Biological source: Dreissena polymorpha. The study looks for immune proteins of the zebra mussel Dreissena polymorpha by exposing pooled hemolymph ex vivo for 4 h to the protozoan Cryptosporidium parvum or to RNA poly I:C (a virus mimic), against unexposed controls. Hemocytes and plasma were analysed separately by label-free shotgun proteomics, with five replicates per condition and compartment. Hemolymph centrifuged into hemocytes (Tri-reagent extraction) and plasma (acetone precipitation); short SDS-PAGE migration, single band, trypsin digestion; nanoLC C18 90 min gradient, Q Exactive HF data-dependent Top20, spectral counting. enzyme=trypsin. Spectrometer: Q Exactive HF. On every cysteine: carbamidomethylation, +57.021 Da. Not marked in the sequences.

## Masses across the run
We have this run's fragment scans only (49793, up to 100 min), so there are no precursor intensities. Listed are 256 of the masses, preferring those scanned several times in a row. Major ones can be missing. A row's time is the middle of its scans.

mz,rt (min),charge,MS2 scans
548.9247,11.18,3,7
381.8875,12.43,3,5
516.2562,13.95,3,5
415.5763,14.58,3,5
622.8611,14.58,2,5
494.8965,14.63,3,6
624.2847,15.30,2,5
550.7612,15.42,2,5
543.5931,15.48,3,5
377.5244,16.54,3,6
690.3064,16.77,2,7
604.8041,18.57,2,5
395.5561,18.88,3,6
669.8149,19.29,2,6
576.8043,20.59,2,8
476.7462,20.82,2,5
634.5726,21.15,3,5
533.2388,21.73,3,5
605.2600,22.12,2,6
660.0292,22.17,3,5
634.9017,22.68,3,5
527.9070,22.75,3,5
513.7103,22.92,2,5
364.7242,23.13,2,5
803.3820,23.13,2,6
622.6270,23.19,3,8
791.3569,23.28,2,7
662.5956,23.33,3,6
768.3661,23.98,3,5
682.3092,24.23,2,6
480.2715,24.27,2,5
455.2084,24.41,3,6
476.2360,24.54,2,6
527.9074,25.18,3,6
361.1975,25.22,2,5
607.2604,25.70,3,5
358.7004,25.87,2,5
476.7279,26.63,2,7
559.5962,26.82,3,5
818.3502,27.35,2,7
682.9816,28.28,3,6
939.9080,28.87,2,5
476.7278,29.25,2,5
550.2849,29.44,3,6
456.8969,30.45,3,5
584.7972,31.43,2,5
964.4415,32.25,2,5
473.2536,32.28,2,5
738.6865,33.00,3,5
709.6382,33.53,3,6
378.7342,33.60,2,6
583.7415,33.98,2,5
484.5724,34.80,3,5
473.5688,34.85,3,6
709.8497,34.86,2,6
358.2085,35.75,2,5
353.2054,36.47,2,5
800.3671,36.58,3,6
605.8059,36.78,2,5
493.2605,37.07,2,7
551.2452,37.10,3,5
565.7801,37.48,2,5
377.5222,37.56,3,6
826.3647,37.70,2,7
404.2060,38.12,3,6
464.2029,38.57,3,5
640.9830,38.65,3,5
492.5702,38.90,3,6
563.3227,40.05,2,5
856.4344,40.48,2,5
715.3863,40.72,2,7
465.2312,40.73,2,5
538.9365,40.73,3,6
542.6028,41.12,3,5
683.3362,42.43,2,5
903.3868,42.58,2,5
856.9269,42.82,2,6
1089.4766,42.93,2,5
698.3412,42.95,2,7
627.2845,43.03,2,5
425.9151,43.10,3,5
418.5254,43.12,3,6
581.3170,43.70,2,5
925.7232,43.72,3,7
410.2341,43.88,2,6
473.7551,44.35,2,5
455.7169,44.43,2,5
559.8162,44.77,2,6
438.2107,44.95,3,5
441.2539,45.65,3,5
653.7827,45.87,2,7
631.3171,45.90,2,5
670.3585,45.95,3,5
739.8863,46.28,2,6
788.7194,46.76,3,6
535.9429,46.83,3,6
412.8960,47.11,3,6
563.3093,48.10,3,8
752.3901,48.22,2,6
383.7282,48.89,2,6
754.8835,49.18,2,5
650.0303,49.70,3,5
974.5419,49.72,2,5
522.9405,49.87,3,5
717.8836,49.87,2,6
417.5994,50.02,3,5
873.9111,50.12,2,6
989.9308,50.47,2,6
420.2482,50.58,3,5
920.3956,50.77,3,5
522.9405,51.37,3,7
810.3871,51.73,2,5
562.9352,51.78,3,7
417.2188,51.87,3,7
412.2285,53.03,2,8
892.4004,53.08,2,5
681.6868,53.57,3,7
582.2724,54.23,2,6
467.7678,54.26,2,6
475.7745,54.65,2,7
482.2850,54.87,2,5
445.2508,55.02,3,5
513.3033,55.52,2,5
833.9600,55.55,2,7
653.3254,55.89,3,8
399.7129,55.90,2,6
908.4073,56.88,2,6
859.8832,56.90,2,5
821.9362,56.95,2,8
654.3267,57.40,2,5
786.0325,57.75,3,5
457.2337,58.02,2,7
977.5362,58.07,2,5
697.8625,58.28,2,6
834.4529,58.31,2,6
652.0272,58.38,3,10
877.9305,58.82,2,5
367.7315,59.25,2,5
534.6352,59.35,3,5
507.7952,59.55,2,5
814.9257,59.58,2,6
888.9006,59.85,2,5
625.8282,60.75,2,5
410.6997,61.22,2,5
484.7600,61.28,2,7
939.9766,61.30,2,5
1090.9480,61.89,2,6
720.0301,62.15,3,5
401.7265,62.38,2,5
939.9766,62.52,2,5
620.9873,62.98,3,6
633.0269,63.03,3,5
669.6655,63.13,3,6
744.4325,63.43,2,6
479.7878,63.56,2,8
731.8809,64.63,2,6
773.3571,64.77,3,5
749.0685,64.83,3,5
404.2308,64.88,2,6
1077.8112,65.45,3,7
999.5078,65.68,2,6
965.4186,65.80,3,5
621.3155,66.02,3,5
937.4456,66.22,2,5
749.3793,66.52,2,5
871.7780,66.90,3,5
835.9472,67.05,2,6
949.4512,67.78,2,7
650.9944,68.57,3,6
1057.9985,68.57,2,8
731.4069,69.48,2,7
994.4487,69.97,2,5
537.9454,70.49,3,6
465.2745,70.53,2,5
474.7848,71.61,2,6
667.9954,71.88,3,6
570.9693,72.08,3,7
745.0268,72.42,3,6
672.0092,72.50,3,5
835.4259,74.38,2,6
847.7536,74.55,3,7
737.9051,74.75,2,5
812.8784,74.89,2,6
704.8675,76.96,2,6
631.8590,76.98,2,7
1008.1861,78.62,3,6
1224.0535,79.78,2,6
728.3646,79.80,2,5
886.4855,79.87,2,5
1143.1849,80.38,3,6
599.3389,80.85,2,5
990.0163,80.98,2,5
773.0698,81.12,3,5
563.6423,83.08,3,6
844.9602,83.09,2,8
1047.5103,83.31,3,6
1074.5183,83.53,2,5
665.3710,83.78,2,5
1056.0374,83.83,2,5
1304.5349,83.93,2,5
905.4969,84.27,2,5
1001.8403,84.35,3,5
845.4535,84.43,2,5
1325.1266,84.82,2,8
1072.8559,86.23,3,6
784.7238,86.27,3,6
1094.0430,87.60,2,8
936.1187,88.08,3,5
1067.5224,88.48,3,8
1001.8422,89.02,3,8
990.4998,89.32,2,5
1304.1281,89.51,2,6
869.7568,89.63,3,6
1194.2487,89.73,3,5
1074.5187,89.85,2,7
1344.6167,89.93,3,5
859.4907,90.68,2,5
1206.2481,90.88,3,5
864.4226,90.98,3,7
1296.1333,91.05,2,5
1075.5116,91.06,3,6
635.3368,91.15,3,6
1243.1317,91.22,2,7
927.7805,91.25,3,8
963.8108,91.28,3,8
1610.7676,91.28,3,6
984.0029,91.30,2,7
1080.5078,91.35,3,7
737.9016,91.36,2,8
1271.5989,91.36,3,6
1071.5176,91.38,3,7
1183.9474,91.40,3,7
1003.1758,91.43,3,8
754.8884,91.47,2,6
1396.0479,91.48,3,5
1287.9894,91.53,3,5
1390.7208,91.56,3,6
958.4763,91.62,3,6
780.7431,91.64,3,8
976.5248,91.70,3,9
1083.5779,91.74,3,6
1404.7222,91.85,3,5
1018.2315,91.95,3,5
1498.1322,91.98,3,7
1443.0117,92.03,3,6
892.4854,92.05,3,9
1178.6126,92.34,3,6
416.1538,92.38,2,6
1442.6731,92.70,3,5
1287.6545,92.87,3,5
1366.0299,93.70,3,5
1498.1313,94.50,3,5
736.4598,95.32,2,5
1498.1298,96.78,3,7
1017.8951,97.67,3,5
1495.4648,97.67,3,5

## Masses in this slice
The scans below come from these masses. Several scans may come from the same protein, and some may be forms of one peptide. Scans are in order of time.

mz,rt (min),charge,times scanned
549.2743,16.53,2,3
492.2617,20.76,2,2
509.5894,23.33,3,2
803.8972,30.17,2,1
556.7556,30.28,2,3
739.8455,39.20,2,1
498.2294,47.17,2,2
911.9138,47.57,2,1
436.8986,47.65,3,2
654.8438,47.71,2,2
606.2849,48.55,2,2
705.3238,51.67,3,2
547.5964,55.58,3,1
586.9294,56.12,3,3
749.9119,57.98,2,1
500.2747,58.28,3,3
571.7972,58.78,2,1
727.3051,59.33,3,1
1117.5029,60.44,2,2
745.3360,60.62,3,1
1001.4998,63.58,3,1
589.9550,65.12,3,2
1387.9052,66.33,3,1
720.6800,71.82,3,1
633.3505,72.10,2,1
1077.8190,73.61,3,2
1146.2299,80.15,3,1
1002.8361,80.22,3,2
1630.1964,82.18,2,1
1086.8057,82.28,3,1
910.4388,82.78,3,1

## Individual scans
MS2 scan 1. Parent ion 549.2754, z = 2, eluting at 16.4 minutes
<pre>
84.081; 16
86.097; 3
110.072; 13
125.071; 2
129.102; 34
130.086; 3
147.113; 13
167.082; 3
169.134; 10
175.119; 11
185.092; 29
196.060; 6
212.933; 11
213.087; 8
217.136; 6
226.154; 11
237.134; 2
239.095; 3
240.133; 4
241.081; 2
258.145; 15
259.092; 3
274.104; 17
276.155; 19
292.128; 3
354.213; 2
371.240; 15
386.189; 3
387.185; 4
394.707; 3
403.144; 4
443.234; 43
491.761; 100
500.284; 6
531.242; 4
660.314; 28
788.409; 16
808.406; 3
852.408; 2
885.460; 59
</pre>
Best match: DPPKCEPVR
Chance of being right: 99%
Runners-up: none found
Fragment matches:
84.081 immonium K-NH3
175.119 y1
185.092 a2
213.087 b2
226.154 internal-PK
292.128 b3-H2O
354.213 y3-NH3
371.240 y3
394.707 y6²⁺
443.234 y7²⁺
491.761 y8²⁺
500.284 y4
660.314 y5
788.409 y6
885.460 y7

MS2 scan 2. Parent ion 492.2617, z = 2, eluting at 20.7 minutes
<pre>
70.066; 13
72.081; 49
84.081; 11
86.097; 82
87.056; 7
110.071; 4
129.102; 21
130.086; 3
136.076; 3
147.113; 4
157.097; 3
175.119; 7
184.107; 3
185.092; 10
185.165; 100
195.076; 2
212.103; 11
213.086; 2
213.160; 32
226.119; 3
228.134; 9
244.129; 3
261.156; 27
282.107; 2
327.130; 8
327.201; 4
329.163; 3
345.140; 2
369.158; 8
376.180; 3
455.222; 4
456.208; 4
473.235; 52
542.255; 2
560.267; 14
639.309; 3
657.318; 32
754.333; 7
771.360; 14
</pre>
Best match: VINPSPDNK
Chance of being right: 99%
Runners-up: none found
Fragment matches:
70.066 immonium P
72.081 immonium V
84.081 immonium K-NH3
86.097 immonium L/I
87.056 immonium N
129.102 y1-H2O
130.086 y1-NH3
147.113 y1
157.097 internal-PS-CO
184.107 internal-NP-CO
185.092 internal-PS
185.165 a2
212.103 internal-NP
213.086 internal-PD
213.160 b2
228.134 internal-IN
244.129 y2-NH3
261.156 y2
327.130 internal-PDN
327.201 b3
329.163 y6²⁺
376.180 y3
455.222 y4-H2O
456.208 y4-NH3
473.235 y4
542.255 y5-H2O
560.267 y5
639.309 y6-H2O
657.318 y6
754.333 y7-NH3
771.360 y7

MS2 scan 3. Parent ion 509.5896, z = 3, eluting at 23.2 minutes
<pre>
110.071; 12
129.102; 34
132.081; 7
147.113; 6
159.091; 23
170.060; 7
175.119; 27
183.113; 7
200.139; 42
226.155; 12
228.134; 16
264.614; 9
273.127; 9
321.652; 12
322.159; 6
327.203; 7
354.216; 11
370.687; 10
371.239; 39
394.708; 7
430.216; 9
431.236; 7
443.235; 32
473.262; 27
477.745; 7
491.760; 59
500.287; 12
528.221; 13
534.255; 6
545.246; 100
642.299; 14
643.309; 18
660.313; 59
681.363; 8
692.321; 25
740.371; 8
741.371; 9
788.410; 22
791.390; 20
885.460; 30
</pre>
Relative to scan 1, the neutral mass is about 429.21 Da heavier. The peaks in common include that scan's y3, y4, y5, y6, y6²⁺, y7, y7²⁺ and y8²⁺. Shifted by that mass: that scan's b2 to 642.299 (b5 here).
Best match: WSRDPPKCEPVR
Chance of being right: 99%
Runners-up: none found
Fragment matches:
159.091 immonium W
175.119 y1
226.155 internal-PK
264.614 b4-NH3²⁺
273.127 b4²⁺
321.652 b5²⁺
354.216 y3-NH3
371.239 y3
394.708 y6²⁺
430.216 b3
443.235 y7²⁺
491.760 y8²⁺
500.287 y4
528.221 b4-NH3
545.246 b4
642.299 b5
660.313 y5
788.410 y6
885.460 y7

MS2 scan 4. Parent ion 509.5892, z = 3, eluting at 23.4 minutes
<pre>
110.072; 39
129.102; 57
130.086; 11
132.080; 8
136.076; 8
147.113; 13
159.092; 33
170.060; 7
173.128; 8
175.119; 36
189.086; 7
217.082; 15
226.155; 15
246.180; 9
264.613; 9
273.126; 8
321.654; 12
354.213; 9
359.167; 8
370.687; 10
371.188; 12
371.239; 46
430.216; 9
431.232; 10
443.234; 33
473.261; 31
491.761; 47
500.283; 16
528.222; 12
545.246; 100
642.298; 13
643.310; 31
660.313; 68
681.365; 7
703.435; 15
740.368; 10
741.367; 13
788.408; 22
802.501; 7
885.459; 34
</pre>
The same precursor as scan 3 and at about the same time. The peaks in common include scan 3's y1, y3, y4, y5, y6, y7, y7²⁺ and y8²⁺.
Best match: WSRDPPKCEPVR
Chance of being right: 99%
Runners-up: none found
Fragment matches:
159.092 immonium W
175.119 y1
226.155 internal-PK
264.613 b4-NH3²⁺
273.126 b4²⁺
321.654 b5²⁺
354.213 y3-NH3
359.167 internal-SRD
371.239 y3
430.216 b3
443.234 y7²⁺
491.761 y8²⁺
500.283 y4
528.222 b4-NH3
545.246 b4
642.298 b5
660.313 y5
788.408 y6
885.459 y7

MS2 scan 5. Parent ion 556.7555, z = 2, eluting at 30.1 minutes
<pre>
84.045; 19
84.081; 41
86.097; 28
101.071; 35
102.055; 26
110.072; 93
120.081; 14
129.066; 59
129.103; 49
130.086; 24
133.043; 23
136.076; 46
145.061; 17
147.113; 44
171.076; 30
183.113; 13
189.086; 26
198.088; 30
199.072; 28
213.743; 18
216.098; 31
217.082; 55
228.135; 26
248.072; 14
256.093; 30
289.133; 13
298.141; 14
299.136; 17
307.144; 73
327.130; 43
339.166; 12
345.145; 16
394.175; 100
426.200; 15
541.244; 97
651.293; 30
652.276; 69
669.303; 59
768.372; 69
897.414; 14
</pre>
Best match: AGSEVQFSCK
Chance of being right: 99%
Runners-up: none found
Fragment matches:
84.045 immonium E-H2O
84.081 immonium K-NH3
101.071 a2
102.055 immonium E
120.081 immonium F
129.066 b2
129.103 y1-H2O
130.086 y1-NH3
133.043 immonium C(cam)
145.061 internal-GS
147.113 y1
189.086 internal-SE-CO
198.088 b3-H2O
199.072 internal-SE-H2O
216.098 b3
217.082 internal-SE
228.135 internal-VQ
248.072 internal-SC
289.133 y2-H2O
307.144 y2
327.130 b4-H2O
345.145 b4
394.175 y3
426.200 b5-H2O
541.244 y4
651.293 y5-H2O
652.276 y5-NH3
669.303 y5
768.372 y6
897.414 y7

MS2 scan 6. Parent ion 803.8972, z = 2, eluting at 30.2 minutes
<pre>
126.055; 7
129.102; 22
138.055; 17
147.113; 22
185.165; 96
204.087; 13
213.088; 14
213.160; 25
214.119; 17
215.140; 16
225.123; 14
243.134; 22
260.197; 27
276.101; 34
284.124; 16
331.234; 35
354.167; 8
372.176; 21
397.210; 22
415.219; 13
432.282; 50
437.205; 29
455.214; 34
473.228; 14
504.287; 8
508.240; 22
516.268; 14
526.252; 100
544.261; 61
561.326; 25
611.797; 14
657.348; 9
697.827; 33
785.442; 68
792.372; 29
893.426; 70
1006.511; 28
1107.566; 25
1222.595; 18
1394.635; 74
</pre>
Best match: LVGDDTLTCQSNRK
Chance of being right: 99%
Runners-up: none found
Fragment matches:
129.102 y1-H2O
147.113 y1
185.165 a2
213.160 b2
504.287 y4
611.797 y10²⁺
697.827 y12²⁺
792.372 y6
893.426 y7
1006.511 y8
1107.566 y9
1222.595 y10
1394.635 y12

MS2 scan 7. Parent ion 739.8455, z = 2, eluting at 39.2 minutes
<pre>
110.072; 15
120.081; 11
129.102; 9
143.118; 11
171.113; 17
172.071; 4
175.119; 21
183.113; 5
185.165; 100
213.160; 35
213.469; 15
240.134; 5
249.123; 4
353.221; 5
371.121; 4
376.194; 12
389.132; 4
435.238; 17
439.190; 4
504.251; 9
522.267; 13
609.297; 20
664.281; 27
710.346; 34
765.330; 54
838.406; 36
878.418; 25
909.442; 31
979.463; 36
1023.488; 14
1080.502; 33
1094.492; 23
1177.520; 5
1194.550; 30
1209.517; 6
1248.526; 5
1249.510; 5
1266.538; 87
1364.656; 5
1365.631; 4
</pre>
Compared with scan 6, the neutral mass is about 128.10 Da lighter. Shared peaks include scan 6's b2. Shifted by that mass: scan 6's y6 to 664.281 (y5 here), y7 to 765.330 (y6 here), y8 to 878.418 (y7 here), y9 to 979.463 (y8 here), y10 to 1094.492 (y9 here).
Best match: LVGDDTLTCQSNR
Chance of being right: 90%
Runners-up: none found
Fragment matches:
175.119 y1
185.165 a2
213.160 b2
376.194 y3
389.132 internal-GDDT
504.251 y4
664.281 y5
765.330 y6
878.418 y7
979.463 y8
1094.492 y9
1209.517 y10
1248.526 y11-H2O
1249.510 y11-NH3
1266.538 y11
Likely interfering peptide: IGINGNAQTSSPYR, 2+, precursor 739.38. Ions: b2 171.113, y3 435.238, y4 522.267, y5 609.297, y6 710.346, y7 838.406, y8 909.442, y9 1023.488, y10 1080.502, y11 1194.550, y13 1364.656

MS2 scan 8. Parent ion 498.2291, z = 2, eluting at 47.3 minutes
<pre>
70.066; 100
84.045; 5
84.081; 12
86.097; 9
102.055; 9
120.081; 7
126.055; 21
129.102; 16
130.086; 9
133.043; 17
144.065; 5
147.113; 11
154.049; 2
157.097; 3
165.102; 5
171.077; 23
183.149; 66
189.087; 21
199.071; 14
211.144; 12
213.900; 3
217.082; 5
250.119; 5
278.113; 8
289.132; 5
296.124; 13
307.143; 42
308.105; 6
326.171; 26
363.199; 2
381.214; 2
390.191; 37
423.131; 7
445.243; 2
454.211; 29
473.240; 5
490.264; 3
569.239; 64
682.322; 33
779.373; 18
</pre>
Best match: ESPIDFCK
Chance of being right: 99%
Runners-up: none found
Fragment matches:
70.066 immonium P
84.045 immonium E-H2O
84.081 immonium K-NH3
86.097 immonium L/I
102.055 a1
120.081 immonium F
129.102 y1-H2O
130.086 y1-NH3
133.043 immonium C(cam)
147.113 y1
183.149 internal-PI-CO
189.087 a2
199.071 b2-H2O
211.144 internal-PI
217.082 b2
289.132 y2-H2O
296.124 b3-H2O
307.143 y2
308.105 internal-FC
326.171 internal-PID
390.191 y6²⁺
423.131 internal-DFC
454.211 y3
473.240 internal-PIDF
569.239 y4
682.322 y5
779.373 y6

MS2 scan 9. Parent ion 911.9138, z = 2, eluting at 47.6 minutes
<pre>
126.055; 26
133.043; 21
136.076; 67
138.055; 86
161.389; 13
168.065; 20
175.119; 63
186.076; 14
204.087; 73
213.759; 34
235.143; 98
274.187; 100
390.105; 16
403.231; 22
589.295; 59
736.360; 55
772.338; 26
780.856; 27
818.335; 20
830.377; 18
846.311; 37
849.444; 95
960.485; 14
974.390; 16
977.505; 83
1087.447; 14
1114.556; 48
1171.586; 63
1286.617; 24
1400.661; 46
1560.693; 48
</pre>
Best match: YVCNDGHQLFGEEVR
Chance of being right: 99%
Runners-up: none found
Fragment matches:
133.043 immonium C(cam)
136.076 immonium Y
175.119 y1
235.143 a2
274.187 y2
390.105 internal-CND
403.231 y3
589.295 y5
736.360 y6
772.338 y13-NH3²⁺
780.856 y13²⁺
830.377 y14²⁺
846.311 b7
849.444 y7
960.485 y8-NH3
974.390 b8
977.505 y8
1087.447 b9
1114.556 y9
1171.586 y10
1286.617 y11
1400.661 y12
1560.693 y13

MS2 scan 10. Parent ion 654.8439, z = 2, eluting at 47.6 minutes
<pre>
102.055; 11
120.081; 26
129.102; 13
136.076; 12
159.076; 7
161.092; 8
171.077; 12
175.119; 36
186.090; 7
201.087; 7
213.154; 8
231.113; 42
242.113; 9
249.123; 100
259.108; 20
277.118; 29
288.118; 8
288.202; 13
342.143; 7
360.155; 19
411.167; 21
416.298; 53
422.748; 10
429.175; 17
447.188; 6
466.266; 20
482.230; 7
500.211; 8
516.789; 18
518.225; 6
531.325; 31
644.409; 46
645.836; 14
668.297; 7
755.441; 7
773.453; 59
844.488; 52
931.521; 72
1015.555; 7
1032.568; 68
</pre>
Best match: EFTSAEIDKLR
Chance of being right: 99%
Runners-up: none found
Fragment matches:
102.055 a1
120.081 immonium F
159.076 internal-SA
175.119 y1
201.087 internal-AE
249.123 a2
259.108 b2-H2O
277.118 b2
288.118 internal-SAE
288.202 y2
360.155 b3-H2O
416.298 y3
422.748 y7²⁺
447.188 b4-H2O
466.266 y8²⁺
516.789 y9²⁺
518.225 b5-H2O
531.325 y4
644.409 y5
645.836 prec-H2O²⁺
755.441 y6-H2O
773.453 y6
844.488 y7
931.521 y8
1032.568 y9

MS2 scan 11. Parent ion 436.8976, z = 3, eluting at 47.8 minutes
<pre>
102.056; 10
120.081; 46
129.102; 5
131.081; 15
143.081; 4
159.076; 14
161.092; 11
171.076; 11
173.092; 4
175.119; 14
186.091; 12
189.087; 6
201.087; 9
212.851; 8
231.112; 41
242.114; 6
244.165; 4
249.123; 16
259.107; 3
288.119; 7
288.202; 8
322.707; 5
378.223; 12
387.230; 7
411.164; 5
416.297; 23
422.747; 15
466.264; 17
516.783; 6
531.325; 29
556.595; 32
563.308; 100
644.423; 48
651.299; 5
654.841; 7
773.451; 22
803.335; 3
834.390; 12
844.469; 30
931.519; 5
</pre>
Same neutral mass as scan 10, in a different charge state and at about the same time. The peaks in common include scan 10's y2, y3, y4, y6, y7²⁺, y8, y8²⁺ and y9²⁺.
Best match: EFTSAEIDKLR
Chance of being right: 99%
Runners-up: none found
Fragment matches:
102.056 a1
120.081 immonium F
175.119 y1
249.123 a2
259.107 b2-H2O
288.119 internal-SAE
288.202 y2
322.707 y5²⁺
378.223 y6-H2O²⁺
387.230 y6²⁺
416.297 y3
422.747 y7²⁺
466.264 y8²⁺
516.783 y9²⁺
531.325 y4
654.841 prec²⁺
773.451 y6
931.519 y8

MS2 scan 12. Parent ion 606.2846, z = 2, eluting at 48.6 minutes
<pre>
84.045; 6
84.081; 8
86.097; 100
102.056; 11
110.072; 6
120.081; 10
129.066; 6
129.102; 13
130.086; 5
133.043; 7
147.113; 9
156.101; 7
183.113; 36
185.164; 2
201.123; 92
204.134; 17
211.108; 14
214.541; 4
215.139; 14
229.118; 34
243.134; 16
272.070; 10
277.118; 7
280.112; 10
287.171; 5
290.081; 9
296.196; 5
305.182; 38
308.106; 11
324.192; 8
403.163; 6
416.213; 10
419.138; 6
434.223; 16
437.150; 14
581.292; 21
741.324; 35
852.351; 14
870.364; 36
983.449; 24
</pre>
Best match: EVIECFETGK
Chance of being right: 99%
Runners-up: none found
Fragment matches:
84.045 immonium E-H2O
84.081 immonium K-NH3
86.097 immonium L/I
102.056 a1
120.081 immonium F
129.102 y1-H2O
130.086 y1-NH3
133.043 immonium C(cam)
147.113 y1
201.123 a2
204.134 y2
211.108 b2-H2O
215.139 internal-IE-CO
229.118 b2
243.134 internal-IE
272.070 internal-EC-H2O
277.118 internal-FE
280.112 internal-CF-CO
287.171 y3-H2O
290.081 internal-EC
305.182 y3
308.106 internal-CF
324.192 b3-H2O
403.163 internal-IEC
416.213 y4-H2O
419.138 internal-ECF-H2O
434.223 y4
437.150 internal-ECF
581.292 y5
741.324 y6
852.351 y7-H2O
870.364 y7
983.449 y8

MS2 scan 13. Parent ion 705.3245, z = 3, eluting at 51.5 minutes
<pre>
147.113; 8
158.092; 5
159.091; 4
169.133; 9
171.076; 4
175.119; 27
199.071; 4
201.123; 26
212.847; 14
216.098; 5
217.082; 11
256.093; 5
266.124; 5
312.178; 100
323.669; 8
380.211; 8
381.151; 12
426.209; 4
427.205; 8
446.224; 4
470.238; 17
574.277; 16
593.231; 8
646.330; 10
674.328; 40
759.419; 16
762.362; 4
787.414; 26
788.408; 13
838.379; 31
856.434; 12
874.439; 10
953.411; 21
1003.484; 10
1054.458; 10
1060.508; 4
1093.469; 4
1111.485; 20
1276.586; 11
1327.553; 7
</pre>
Best match: TPRN[Deamidated]GFISEGTDYTFDHR
Chance of being right: 95%
Runners-up: none found
Fragment matches:
158.092 y1-NH3
175.119 y1
199.071 internal-SE-H2O
201.123 internal-IS
217.082 internal-SE
312.178 y2
426.209 internal-PRN[Deamidated]G
427.205 y3
470.238 b4
574.277 y4
646.330 a6
674.328 b6
759.419 a7
787.414 b7
838.379 y6
856.434 b8-H2O
874.439 b8
953.411 y7
1003.484 b9
1054.458 y8
1060.508 b10
1093.469 y9-H2O
1111.485 y9
1276.586 b12
1327.553 y11

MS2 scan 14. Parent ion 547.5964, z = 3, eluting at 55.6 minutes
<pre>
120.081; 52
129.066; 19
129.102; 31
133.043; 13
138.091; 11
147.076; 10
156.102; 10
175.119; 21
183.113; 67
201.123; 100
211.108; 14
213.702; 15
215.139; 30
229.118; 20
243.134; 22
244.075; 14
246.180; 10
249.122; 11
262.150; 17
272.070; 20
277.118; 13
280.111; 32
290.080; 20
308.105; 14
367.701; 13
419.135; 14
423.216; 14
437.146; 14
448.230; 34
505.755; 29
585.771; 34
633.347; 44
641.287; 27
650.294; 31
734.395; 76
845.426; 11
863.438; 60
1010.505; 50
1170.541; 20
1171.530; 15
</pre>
Compared with scan 12, this peptide measures about 429.21 Da heavier. Recurring here: scan 12's b2. Shifted by that mass: scan 12's y2 to 633.347 (y5 here), y3 to 734.395 (y6 here), y4 to 863.438 (y7 here), y5 to 1010.505 (y8 here), y6 to 1170.541 (y9 here).
Best match: EVIECFETGKWSR
Chance of being right: 99%
Runners-up: none found
Fragment matches:
120.081 immonium F
133.043 immonium C(cam)
175.119 y1
201.123 a2
211.108 b2-H2O
215.139 internal-IE-CO
229.118 b2
243.134 internal-IE
249.122 internal-FE-CO
262.150 y2
272.070 internal-EC-H2O
277.118 internal-FE
280.111 internal-CF-CO
290.080 internal-EC
308.105 internal-CF
367.701 y6²⁺
419.135 internal-ECF-H2O
423.216 y7-H2O²⁺
437.146 internal-ECF
448.230 y3
505.755 y8²⁺
585.771 y9²⁺
633.347 y5
641.287 y10-H2O²⁺
650.294 y10²⁺
734.395 y6
845.426 y7-H2O
863.438 y7
1010.505 y8
1170.541 y9

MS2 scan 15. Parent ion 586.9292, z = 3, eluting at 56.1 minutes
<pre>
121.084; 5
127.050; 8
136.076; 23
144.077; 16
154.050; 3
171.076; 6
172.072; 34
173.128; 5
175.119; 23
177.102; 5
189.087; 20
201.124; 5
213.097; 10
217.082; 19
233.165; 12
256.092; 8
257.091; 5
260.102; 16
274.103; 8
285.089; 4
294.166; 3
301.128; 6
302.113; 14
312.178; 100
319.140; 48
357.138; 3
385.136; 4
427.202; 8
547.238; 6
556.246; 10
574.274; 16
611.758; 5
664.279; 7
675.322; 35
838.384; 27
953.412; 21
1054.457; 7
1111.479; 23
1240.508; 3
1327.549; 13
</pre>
Compared with scan 13, this peptide measures about 355.19 Da lighter. The peaks in common include scan 13's y2, y3, y4, y6, y7, y8, y9 and y11. Shifted by that mass: scan 13's b6 to 319.140 (b3 here).
Best match: NGFISEGTDYTFDHR
Chance of being right: 99%
Runners-up: none found
Fragment matches:
136.076 immonium Y
144.077 a2
172.072 b2
173.128 internal-IS-CO
175.119 y1
189.087 internal-SE-CO
201.124 internal-IS
217.082 internal-SE
256.092 internal-SEG-H2O
274.103 internal-SEG
294.166 y2-H2O
301.128 b3-H2O
302.113 b3-NH3
312.178 y2
319.140 b3
427.202 y3
547.238 y9-H2O²⁺
556.246 y9²⁺
574.274 y4
611.758 y10-H2O²⁺
664.279 y11²⁺
675.322 y5
838.384 y6
953.412 y7
1054.457 y8
1111.479 y9
1327.549 y11

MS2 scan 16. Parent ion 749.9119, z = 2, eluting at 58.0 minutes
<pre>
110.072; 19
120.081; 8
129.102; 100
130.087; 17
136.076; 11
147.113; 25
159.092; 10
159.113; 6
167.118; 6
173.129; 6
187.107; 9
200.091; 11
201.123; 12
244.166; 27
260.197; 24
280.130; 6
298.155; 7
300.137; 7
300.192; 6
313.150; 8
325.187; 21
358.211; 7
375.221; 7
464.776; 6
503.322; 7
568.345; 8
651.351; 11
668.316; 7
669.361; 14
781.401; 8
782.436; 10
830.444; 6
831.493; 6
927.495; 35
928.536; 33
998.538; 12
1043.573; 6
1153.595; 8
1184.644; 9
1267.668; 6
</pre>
Best match: KWSVAPPLCEAIK
Chance of being right: 99%
Runners-up: none found
Fragment matches:
129.102 y1-H2O
130.087 y1-NH3
147.113 y1
159.092 immonium W
260.197 y2
298.155 b2-NH3
830.444 y7
927.495 y8
998.538 y9
1184.644 y11

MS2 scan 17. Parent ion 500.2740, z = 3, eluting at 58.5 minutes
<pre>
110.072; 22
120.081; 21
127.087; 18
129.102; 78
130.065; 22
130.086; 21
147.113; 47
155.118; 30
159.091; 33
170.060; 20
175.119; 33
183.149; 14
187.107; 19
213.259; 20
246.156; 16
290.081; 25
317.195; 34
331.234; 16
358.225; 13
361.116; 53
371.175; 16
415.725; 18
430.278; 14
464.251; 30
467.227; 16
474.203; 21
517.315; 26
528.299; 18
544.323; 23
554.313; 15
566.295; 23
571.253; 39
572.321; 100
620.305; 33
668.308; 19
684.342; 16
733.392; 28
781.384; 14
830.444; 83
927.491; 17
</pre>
Same neutral mass as scan 16, at another charge and at about the same time. Recurring here: scan 16's y1, y7 and y8.
Best match: KWSVAPPLCEAIK
Chance of being right: 99%
Runners-up: none found
Fragment matches:
129.102 y1-H2O
130.086 y1-NH3
147.113 y1
159.091 immonium W
331.234 y3
361.116 internal-CEA
371.175 internal-PLC
415.725 y7²⁺
464.251 y8²⁺
474.203 internal-LCEA
544.323 a5
554.313 b5-H2O
571.253 internal-PLCEA
572.321 b5
620.305 y5
668.308 internal-PPLCEA
684.342 internal-PLCEAI
733.392 y6
830.444 y7
927.491 y8

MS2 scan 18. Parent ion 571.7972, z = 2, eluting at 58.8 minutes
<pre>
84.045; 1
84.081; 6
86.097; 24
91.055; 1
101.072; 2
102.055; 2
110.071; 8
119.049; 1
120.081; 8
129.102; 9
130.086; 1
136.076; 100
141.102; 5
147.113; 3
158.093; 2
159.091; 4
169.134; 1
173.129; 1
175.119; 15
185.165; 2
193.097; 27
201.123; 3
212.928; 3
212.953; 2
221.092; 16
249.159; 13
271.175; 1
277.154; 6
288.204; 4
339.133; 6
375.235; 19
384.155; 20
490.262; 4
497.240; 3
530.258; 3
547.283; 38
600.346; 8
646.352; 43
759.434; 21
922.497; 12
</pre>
Best match: GYYLVGDSIR
Chance of being right: 99%
Runners-up: none found
Fragment matches:
86.097 immonium L/I
136.076 immonium Y
158.093 y1-NH3
173.129 internal-SI-CO
175.119 y1
193.097 a2
201.123 internal-SI
221.092 b2
249.159 internal-YL-CO
271.175 y2-NH3
277.154 internal-YL
288.204 y2
375.235 y3
384.155 b3
490.262 y4
497.240 b4
530.258 y5-NH3
547.283 y5
646.352 y6
759.434 y7
922.497 y8

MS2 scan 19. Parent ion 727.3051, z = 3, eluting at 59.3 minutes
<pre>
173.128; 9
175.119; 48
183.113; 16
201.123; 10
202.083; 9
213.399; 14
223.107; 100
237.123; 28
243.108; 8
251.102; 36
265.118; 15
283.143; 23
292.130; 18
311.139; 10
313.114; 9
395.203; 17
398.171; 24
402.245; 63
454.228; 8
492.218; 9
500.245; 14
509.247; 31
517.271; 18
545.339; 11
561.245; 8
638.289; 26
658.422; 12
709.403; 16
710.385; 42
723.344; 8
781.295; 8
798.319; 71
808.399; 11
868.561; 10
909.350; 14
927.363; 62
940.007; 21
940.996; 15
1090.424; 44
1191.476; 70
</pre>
Best match: SYFYQNSVTYECENGYR
Chance of being right: 99%
Runners-up: none found
Fragment matches:
173.128 internal-VT-CO
175.119 y1
183.113 internal-VT-H2O
201.123 internal-VT
202.083 internal-NS
223.107 a2
237.123 internal-TY-CO
243.108 internal-QN
251.102 b2
265.118 internal-TY
292.130 internal-YQ
311.139 y5-NH3²⁺
395.203 y3
398.171 b3
492.218 y4-NH3
509.247 y4
638.289 y5
781.295 y6-NH3
798.319 y6
909.350 y7-H2O
927.363 y7
1090.424 y8
1191.476 y9

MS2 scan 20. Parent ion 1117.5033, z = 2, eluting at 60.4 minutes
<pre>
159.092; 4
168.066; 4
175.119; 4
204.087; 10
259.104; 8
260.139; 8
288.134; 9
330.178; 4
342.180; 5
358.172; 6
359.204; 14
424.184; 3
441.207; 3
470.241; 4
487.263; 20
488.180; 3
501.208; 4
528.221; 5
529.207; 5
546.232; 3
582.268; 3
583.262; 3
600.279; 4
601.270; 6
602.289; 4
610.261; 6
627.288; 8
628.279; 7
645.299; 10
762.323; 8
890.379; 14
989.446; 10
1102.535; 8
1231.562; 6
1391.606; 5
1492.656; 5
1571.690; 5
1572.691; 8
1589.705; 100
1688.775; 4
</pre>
Best match: TWSGNVPTCELVQCDQPSR
Chance of being right: 99%
Runners-up: none found
Fragment matches:
159.092 immonium W
175.119 y1
259.104 internal-SGN
260.139 a2
288.134 b2
342.180 y3-NH3
358.172 internal-SGNV
359.204 y3
470.241 y4-NH3
487.263 y4
488.180 internal-PTCE
528.221 b5-H2O
529.207 b5-NH3
546.232 b5
601.270 internal-PTCEL
602.289 y5
627.288 b6-H2O
628.279 b6-NH3
645.299 b6
762.323 y6
890.379 y7
989.446 y8
1102.535 y9
1391.606 y11
1492.656 y12
1571.690 y13-H2O
1572.691 y13-NH3
1589.705 y13
1688.775 y14

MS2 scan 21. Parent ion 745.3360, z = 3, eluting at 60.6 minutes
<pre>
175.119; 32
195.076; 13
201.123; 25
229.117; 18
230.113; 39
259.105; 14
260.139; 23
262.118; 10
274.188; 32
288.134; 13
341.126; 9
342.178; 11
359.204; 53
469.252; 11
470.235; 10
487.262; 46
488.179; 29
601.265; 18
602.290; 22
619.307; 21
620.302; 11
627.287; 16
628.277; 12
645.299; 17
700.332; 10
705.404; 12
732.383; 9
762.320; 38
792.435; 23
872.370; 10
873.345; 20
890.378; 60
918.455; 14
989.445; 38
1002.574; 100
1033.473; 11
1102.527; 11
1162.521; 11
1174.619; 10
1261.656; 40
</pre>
The same neutral mass as scan 20, at another charge and at about the same time. Recurring here: that scan's y1, y3, y4, y5, y6, y7, y8 and y9.
Best match: TWSGNVPTCELVQCDQPSR
Chance of being right: 99%
Runners-up: none found
Fragment matches:
175.119 y1
259.105 internal-SGN
260.139 a2
288.134 b2
342.178 y3-NH3
359.204 y3
469.252 y4-H2O
470.235 y4-NH3
487.262 y4
488.179 internal-PTCE
601.265 internal-PTCEL
602.290 y5
627.287 b6-H2O
628.277 b6-NH3
645.299 b6
700.332 internal-PTCELV
762.320 y6
872.370 y7-H2O
873.345 y7-NH3
890.378 y7
989.445 y8
1102.527 y9

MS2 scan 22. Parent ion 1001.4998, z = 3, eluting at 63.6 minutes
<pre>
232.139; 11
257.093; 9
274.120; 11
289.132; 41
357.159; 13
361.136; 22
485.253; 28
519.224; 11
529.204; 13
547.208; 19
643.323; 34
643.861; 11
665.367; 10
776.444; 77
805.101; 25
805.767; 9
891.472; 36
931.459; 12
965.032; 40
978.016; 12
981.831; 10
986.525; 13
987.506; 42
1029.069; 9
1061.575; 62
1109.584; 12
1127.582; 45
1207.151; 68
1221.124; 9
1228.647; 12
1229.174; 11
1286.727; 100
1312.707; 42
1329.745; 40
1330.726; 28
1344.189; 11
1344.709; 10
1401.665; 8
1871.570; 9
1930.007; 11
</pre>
Best match: no confident match

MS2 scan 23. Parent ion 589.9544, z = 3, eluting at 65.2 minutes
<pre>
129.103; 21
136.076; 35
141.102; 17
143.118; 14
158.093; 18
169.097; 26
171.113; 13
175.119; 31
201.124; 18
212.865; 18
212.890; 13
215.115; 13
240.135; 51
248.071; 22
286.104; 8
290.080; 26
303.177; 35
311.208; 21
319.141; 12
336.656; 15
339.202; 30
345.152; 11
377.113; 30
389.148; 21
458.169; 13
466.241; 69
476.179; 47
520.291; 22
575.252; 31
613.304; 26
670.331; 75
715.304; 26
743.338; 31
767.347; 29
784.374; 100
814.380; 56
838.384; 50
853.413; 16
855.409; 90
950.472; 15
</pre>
Best match: VSCEVPAAVANGFYAGR
Chance of being right: 99%
Runners-up: none found
Fragment matches:
136.076 immonium Y
143.118 internal-AV-CO
158.093 y1-NH3
169.097 b2-H2O
171.113 internal-AV
175.119 y1
215.115 y2-NH3
240.135 internal-PAA
248.071 internal-SC
290.080 internal-CE
303.177 y3
319.141 a3
339.202 internal-VPAA
377.113 internal-SCE
389.148 internal-CEV
458.169 b4-H2O
466.241 y4
476.179 b4
575.252 b5
613.304 y5
670.331 y6
743.338 b7
767.347 y7-NH3
784.374 y7
814.380 b8
838.384 y8-NH3
855.409 y8

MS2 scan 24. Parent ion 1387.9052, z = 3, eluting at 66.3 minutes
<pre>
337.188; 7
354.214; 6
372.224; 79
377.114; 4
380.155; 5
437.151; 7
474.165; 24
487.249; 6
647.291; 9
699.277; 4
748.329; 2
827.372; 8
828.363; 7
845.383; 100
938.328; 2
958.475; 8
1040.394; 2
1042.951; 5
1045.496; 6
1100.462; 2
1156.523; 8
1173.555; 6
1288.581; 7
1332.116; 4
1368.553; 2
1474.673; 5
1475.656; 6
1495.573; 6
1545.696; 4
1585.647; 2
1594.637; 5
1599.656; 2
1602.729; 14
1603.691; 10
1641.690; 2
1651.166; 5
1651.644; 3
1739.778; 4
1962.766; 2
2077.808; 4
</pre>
Best match: FECSEGNNFYTEHTFVDCNAHGAWDQSIPTCDPQK
Chance of being right: 99%
Runners-up: none found
Fragment matches:
354.214 y3-H2O
372.224 y3
377.114 internal-ECS
437.151 b3
474.165 internal-PTCD
487.249 y4
699.277 internal-PTCDPQ
748.329 y6
827.372 y7-H2O
828.363 y7-NH3
845.383 y7
938.328 b8
958.475 y8
1042.951 y18²⁺
1045.496 y9
1100.462 y19²⁺
1156.523 y10-NH3
1173.555 y10
1288.581 y11
1474.673 y12
1545.696 y13
1602.729 y14
1603.691 y27-H2O²⁺
1739.778 y15
2077.808 b17

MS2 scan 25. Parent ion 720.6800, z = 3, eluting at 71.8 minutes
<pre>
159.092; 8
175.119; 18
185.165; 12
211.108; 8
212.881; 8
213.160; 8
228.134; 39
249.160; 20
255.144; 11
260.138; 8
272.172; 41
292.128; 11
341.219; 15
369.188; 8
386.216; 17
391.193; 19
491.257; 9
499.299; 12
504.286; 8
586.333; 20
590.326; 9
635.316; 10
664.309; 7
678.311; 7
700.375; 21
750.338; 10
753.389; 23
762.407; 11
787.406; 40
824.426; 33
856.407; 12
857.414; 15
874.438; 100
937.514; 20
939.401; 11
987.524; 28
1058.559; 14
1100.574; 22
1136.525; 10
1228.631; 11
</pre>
Best match: VQYICMSGYAISSNSLNPR
Chance of being right: 99%
Runners-up: none found
Fragment matches:
175.119 y1
211.108 b2-NH3
228.134 b2
255.144 y2-NH3
272.172 y2
292.128 internal-QY
369.188 y3-NH3
386.216 y3
391.193 b3
499.299 y4
504.286 b4
586.333 y5
664.309 b5
700.375 y6
787.406 y7
857.414 y8-NH3
874.438 y8
939.401 b8
987.524 y9
1058.559 y10
Likely interfering peptide: VIQYLAYVAASSR, 2+, precursor 720.90. Ions: b2 213.160, b3 341.219, y5 491.257, y6 590.326, y7 753.389, y8 824.426, y9 937.514, y10 1100.574, y11 1228.631

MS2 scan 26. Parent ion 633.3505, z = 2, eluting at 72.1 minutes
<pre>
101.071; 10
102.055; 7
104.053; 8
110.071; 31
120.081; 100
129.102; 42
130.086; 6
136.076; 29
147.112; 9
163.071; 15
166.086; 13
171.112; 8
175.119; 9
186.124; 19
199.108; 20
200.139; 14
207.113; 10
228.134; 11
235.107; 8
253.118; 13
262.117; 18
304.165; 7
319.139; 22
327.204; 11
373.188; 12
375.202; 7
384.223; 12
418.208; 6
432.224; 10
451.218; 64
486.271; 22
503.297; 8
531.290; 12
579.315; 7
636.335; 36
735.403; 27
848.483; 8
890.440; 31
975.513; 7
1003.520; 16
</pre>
Best match: VGFNLVGKPTSF
Chance of being right: 99%
Runners-up: none found
Fragment matches:
120.081 immonium F
129.102 a2
166.086 y1
171.112 internal-PT-CO
186.124 internal-GK
199.108 internal-PT
200.139 internal-NL-CO
228.134 internal-NL
235.107 y2-H2O
253.118 y2
262.117 internal-FN
304.165 b3
319.139 internal-GFN
327.204 internal-NLV
375.202 internal-FNL
384.223 internal-NLVG
418.208 b4
432.224 internal-GFNL
451.218 y4
503.297 a5
531.290 b5
579.315 y5
636.335 y6
735.403 y7
848.483 y8

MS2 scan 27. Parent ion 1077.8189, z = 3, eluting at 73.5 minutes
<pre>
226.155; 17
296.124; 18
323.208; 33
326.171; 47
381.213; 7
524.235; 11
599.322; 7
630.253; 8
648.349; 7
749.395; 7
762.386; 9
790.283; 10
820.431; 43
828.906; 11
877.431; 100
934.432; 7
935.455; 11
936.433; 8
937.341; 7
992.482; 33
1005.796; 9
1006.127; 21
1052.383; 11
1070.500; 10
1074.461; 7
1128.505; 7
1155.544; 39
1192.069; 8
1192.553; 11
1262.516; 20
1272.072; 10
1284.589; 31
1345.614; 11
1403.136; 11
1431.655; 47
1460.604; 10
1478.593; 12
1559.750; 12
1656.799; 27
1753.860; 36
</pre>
Best match: ESPIDFCKDCPEPPKFEYGDATWSSLR
Chance of being right: 99%
Runners-up: none found
Fragment matches:
226.155 internal-PK
296.124 b3-H2O
323.208 internal-PPK
326.171 internal-PID
524.235 b5-H2O
599.322 internal-PPKFE
648.349 y5
749.395 y6
762.386 internal-PPKFEY
820.431 y7
828.906 y14²⁺
877.431 y15²⁺
935.455 y8
992.482 y9
1005.796 y25³⁺
1006.127 y25³⁺ iso1
1070.500 y18²⁺
1074.461 b9-H2O
1155.544 y10
1272.072 y21²⁺
1284.589 y11
1345.614 y22²⁺
1431.655 y12
1478.593 b12
1559.750 y13
1656.799 y14
1753.860 y15

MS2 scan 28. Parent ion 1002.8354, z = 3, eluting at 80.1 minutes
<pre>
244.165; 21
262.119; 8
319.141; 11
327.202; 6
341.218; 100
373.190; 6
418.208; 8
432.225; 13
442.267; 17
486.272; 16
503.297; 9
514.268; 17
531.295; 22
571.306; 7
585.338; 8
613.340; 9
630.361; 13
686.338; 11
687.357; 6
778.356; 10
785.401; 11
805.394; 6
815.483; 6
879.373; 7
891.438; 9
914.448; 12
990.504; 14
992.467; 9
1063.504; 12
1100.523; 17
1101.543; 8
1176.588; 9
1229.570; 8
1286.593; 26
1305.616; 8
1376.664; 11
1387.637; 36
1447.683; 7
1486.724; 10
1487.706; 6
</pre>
Best match: VGFNLVGKPTSFCLVTGEWEVDETPPK
Chance of being right: 99%
Runners-up: none found
Fragment matches:
244.165 y2
262.119 internal-FN
319.141 internal-GFN
327.202 internal-NLV
341.218 y3
373.190 internal-CLV
418.208 b4
432.225 internal-GFNL
442.267 y4
503.297 a5
514.268 b5-NH3
531.295 b5
571.306 y5
613.340 b6-NH3
630.361 b6
686.338 y6
785.401 y7
815.483 b8
914.448 y8
1100.523 y9
1229.570 y10
1286.593 y11
1387.637 y12
Likely interfering peptide: MVVTGAAAEIALFDACNPR, 2+, precursor 1003.49. Ions: y7 879.373, y8 992.467, y9 1063.504, y10 1176.588, y12 1376.664

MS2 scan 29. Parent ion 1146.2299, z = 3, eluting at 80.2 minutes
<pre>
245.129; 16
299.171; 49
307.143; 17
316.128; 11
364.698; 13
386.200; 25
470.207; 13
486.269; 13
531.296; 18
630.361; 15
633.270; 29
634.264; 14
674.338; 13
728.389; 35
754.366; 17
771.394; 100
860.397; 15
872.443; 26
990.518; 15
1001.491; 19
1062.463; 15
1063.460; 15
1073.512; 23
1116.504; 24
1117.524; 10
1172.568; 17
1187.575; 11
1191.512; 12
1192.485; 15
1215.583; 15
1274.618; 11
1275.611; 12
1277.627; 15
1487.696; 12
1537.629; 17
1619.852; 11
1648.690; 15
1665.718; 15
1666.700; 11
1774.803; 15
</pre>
Best match: VGFNLVGKPTSFCLVTGEWEVDETPPK[Carbamyl]CAR
Chance of being right: 40%
Runners-up: none found
Fragment matches:
386.200 y6²⁺
531.296 b5
630.361 b6
674.338 y5
754.366 y6-NH3
771.394 y6
872.443 y7
1001.491 y8
1116.504 y9
1215.583 y10
1274.618 b23-NH3²⁺
1619.852 b15

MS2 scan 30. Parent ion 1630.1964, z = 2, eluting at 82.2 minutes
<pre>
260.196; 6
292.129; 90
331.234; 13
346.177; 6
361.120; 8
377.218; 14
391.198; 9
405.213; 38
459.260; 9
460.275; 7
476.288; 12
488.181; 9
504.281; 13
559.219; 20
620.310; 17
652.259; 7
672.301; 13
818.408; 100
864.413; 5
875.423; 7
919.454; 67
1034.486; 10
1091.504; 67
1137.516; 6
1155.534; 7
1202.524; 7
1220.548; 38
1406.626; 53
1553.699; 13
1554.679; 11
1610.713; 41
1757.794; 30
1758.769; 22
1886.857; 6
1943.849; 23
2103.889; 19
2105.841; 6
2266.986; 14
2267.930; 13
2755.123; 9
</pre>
Best match: GYALVGSDTQYCGEFGFWEGDTPTCEAIK as its M+1 isotope
Chance of being right: 90%
Runners-up: none found
Fragment matches:
260.196 y2
292.129 b3
331.234 y3
361.120 internal-CEA
377.218 a4
405.213 b4
460.275 y4
476.288 a5
488.181 internal-WEGD
504.281 b5
559.219 internal-PTCEA
620.310 y5
672.301 internal-PTCEAI
818.408 y7
864.413 b9
919.454 y8
1034.486 y9
1091.504 y10
1137.516 b11-H2O
1155.534 b11
1202.524 y11-H2O
1220.548 y11
1406.626 y12
1553.699 y13
1610.713 y14
1757.794 y15
1943.849 y17
2103.889 y18
2755.123 y24

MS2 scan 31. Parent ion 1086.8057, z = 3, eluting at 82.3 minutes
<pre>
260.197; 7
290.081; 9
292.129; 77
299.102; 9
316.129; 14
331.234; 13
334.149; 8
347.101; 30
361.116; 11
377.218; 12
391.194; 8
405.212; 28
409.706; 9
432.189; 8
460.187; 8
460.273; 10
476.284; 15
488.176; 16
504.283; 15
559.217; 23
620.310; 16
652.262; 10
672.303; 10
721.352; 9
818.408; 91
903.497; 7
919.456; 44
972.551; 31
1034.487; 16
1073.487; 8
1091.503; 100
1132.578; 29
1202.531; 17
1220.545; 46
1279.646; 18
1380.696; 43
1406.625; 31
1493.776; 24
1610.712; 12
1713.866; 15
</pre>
Best match: GYALVGSDTQYCGEFGFWEGDTPTCEAIK
Chance of being right: 99%
Runners-up: none found
Fragment matches:
260.197 y2
290.081 internal-CE
292.129 b3
316.129 internal-WE
331.234 y3
347.101 internal-CGE
361.116 internal-CEA
377.218 a4
405.212 b4
409.706 y7²⁺
460.187 internal-TPTC
460.273 y4
476.284 a5
488.176 internal-WEGD
504.283 b5
559.217 internal-PTCEA
620.310 y5
672.303 internal-PTCEAI
721.352 y6
818.408 y7
919.456 y8
1034.487 y9
1073.487 y10-H2O
1091.503 y10
1202.531 y11-H2O
1220.545 y11
1406.625 y12
1610.712 y14

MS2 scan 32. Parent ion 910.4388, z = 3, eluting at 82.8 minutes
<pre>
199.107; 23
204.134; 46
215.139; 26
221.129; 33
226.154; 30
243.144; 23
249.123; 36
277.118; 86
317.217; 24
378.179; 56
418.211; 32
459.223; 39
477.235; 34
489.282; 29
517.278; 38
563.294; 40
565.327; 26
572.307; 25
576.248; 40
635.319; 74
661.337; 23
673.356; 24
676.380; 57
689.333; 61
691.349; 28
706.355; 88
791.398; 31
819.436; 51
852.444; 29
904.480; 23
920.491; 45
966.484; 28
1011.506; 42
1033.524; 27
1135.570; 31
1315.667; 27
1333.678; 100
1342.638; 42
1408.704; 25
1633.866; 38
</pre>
Best match: GGGVFVIGQEQDSLGGDFNSAETFIGK
Chance of being right: 90%
Runners-up: none found
Fragment matches:
204.134 y2
317.217 y3
418.211 b5
489.282 a6
517.278 b6
565.327 y5
852.444 y8
966.484 y9
1342.638 y13
Likely interfering peptide: TFKVDEYVLPKFEVEIDLPSFGR, 3+, precursor 910.15. Ions: b2 249.123, y5 563.294, y6 676.380, y7 791.398, y8 904.480, y9 1033.524, y12 1408.704

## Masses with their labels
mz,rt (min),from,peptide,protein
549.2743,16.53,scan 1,DPPKCEPVR,"Sushi, von Willebrand factor type A, EGF and pentraxin domain-containing protein 1 (A0A9D3Y9T2)"
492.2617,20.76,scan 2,VINPSPDNK,"Sushi, von Willebrand factor type A, EGF and pentraxin domain-containing protein 1 (A0A9D3Y9T2)"
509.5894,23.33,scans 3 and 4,WSRDPPKCEPVR,"Sushi, von Willebrand factor type A, EGF and pentraxin domain-containing protein 1 (A0A9D3Y9T2)"
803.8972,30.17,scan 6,LVGDDTLTCQSNRK,"Sushi, von Willebrand factor type A, EGF and pentraxin domain-containing protein 1 (A0A9D3Y9T2) (or a close relative)"
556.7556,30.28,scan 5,AGSEVQFSCK,"Sushi, von Willebrand factor type A, EGF and pentraxin domain-containing protein 1 (A0A9D3Y9T2)"
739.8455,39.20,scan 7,LVGDDTLTCQSNR,"Sushi, von Willebrand factor type A, EGF and pentraxin domain-containing protein 1 (A0A9D3Y9T2) (or a close relative)"
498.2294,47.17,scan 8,ESPIDFCK,"Sushi, von Willebrand factor type A, EGF and pentraxin domain-containing protein 1 (A0A9D3Y9T2)"
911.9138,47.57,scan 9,YVCNDGHQLFGEEVR,"Sushi, von Willebrand factor type A, EGF and pentraxin domain-containing protein 1 (A0A9D3Y9T2)"
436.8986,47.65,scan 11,EFTSAEIDKLR,"Sushi, von Willebrand factor type A, EGF and pentraxin domain-containing protein 1 (A0A9D3Y9T2)"
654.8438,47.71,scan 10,EFTSAEIDKLR,"Sushi, von Willebrand factor type A, EGF and pentraxin domain-containing protein 1 (A0A9D3Y9T2)"
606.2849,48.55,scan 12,EVIECFETGK,"Sushi, von Willebrand factor type A, EGF and pentraxin domain-containing protein 1 (A0A9D3Y9T2)"
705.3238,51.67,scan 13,TPRN[Deamidated]GFISEGTDYTFDHR,"Sushi, von Willebrand factor type A, EGF and pentraxin domain-containing protein 1 (A0A9D3Y9T2)"
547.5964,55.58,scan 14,EVIECFETGKWSR,"Sushi, von Willebrand factor type A, EGF and pentraxin domain-containing protein 1 (A0A9D3Y9T2)"
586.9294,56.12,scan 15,NGFISEGTDYTFDHR,"Sushi, von Willebrand factor type A, EGF and pentraxin domain-containing protein 1 (A0A9D3Y9T2)"
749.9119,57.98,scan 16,KWSVAPPLCEAIK,"Sushi, von Willebrand factor type A, EGF and pentraxin domain-containing protein 1 (A0A9D3Y9T2)"
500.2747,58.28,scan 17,KWSVAPPLCEAIK,"Sushi, von Willebrand factor type A, EGF and pentraxin domain-containing protein 1 (A0A9D3Y9T2)"
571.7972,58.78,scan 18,GYYLVGDSIR,"Sushi, von Willebrand factor type A, EGF and pentraxin domain-containing protein 1 (A0A9D3Y9T2)"
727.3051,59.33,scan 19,SYFYQNSVTYECENGYR,"Sushi, von Willebrand factor type A, EGF and pentraxin domain-containing protein 1 (A0A9D3Y9T2)"
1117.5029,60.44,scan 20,TWSGNVPTCELVQCDQPSR,"Sushi, von Willebrand factor type A, EGF and pentraxin domain-containing protein 1 (A0A9D3Y9T2)"
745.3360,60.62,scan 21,TWSGNVPTCELVQCDQPSR,"Sushi, von Willebrand factor type A, EGF and pentraxin domain-containing protein 1 (A0A9D3Y9T2)"
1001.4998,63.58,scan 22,no label,-
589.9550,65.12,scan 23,VSCEVPAAVANGFYAGR,"Sushi, von Willebrand factor type A, EGF and pentraxin domain-containing protein 1 (A0A9D3Y9T2)"
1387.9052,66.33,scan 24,FECSEGNNFYTEHTFVDCNAHGAWDQSIPTCDPQK,"Sushi, von Willebrand factor type A, EGF and pentraxin domain-containing protein 1 (A0A9D3Y9T2)"
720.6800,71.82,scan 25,VQYICMSGYAISSNSLNPR,"Sushi, von Willebrand factor type A, EGF and pentraxin domain-containing protein 1 (A0A9D3Y9T2)"
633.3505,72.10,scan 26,VGFNLVGKPTSF,"Sushi, von Willebrand factor type A, EGF and pentraxin domain-containing protein 1 (A0A9D3Y9T2)"
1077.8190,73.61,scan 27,ESPIDFCKDCPEPPKFEYGDATWSSLR,"Sushi, von Willebrand factor type A, EGF and pentraxin domain-containing protein 1 (A0A9D3Y9T2)"
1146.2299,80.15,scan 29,VGFNLVGKPTSFCLVTGEWEVDETPPK[Carbamyl]CAR (only a guess),"Sushi, von Willebrand factor type A, EGF and pentraxin domain-containing protein 1 (A0A9D3Y9T2), if the peptide is right"
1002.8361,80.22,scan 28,VGFNLVGKPTSFCLVTGEWEVDETPPK,"Sushi, von Willebrand factor type A, EGF and pentraxin domain-containing protein 1 (A0A9D3Y9T2)"
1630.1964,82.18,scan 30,GYALVGSDTQYCGEFGFWEGDTPTCEAIK as its M+1 isotope,"Sushi, von Willebrand factor type A, EGF and pentraxin domain-containing protein 1 (A0A9D3Y9T2)"
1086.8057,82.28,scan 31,GYALVGSDTQYCGEFGFWEGDTPTCEAIK,"Sushi, von Willebrand factor type A, EGF and pentraxin domain-containing protein 1 (A0A9D3Y9T2)"
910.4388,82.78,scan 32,GGGVFVIGQEQDSLGGDFNSAETFIGK,"Sushi, von Willebrand factor type A, EGF and pentraxin domain-containing protein 1 (A0A9D3Y9T2)"

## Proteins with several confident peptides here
- Scans 1, 2, 3, 4, 5, 6, 7, 8, 9, 10, 11, 12, 13, 14, 15, 16, 17, 18, 19, 20, 21, 23, 24, 25, 26, 27, 28, 30, 31 and 32: 25 peptides of Sushi, von Willebrand factor type A, EGF and pentraxin domain-containing protein 1 (DPMN_082738, A0A9D3Y9T2). These scans cover residues 1515-1541, 1551-1561, 1587-1650, 1661-1678, 1686-1714, 1726-1734, 1743-1777, 1881-1902, 2020-2079, 2106-2124, 2230-2244, 2293-2302 and 2309-2327 of its 3661 residues. 2 of the peptides could also come from a close relative. Scan 29 may belong here too.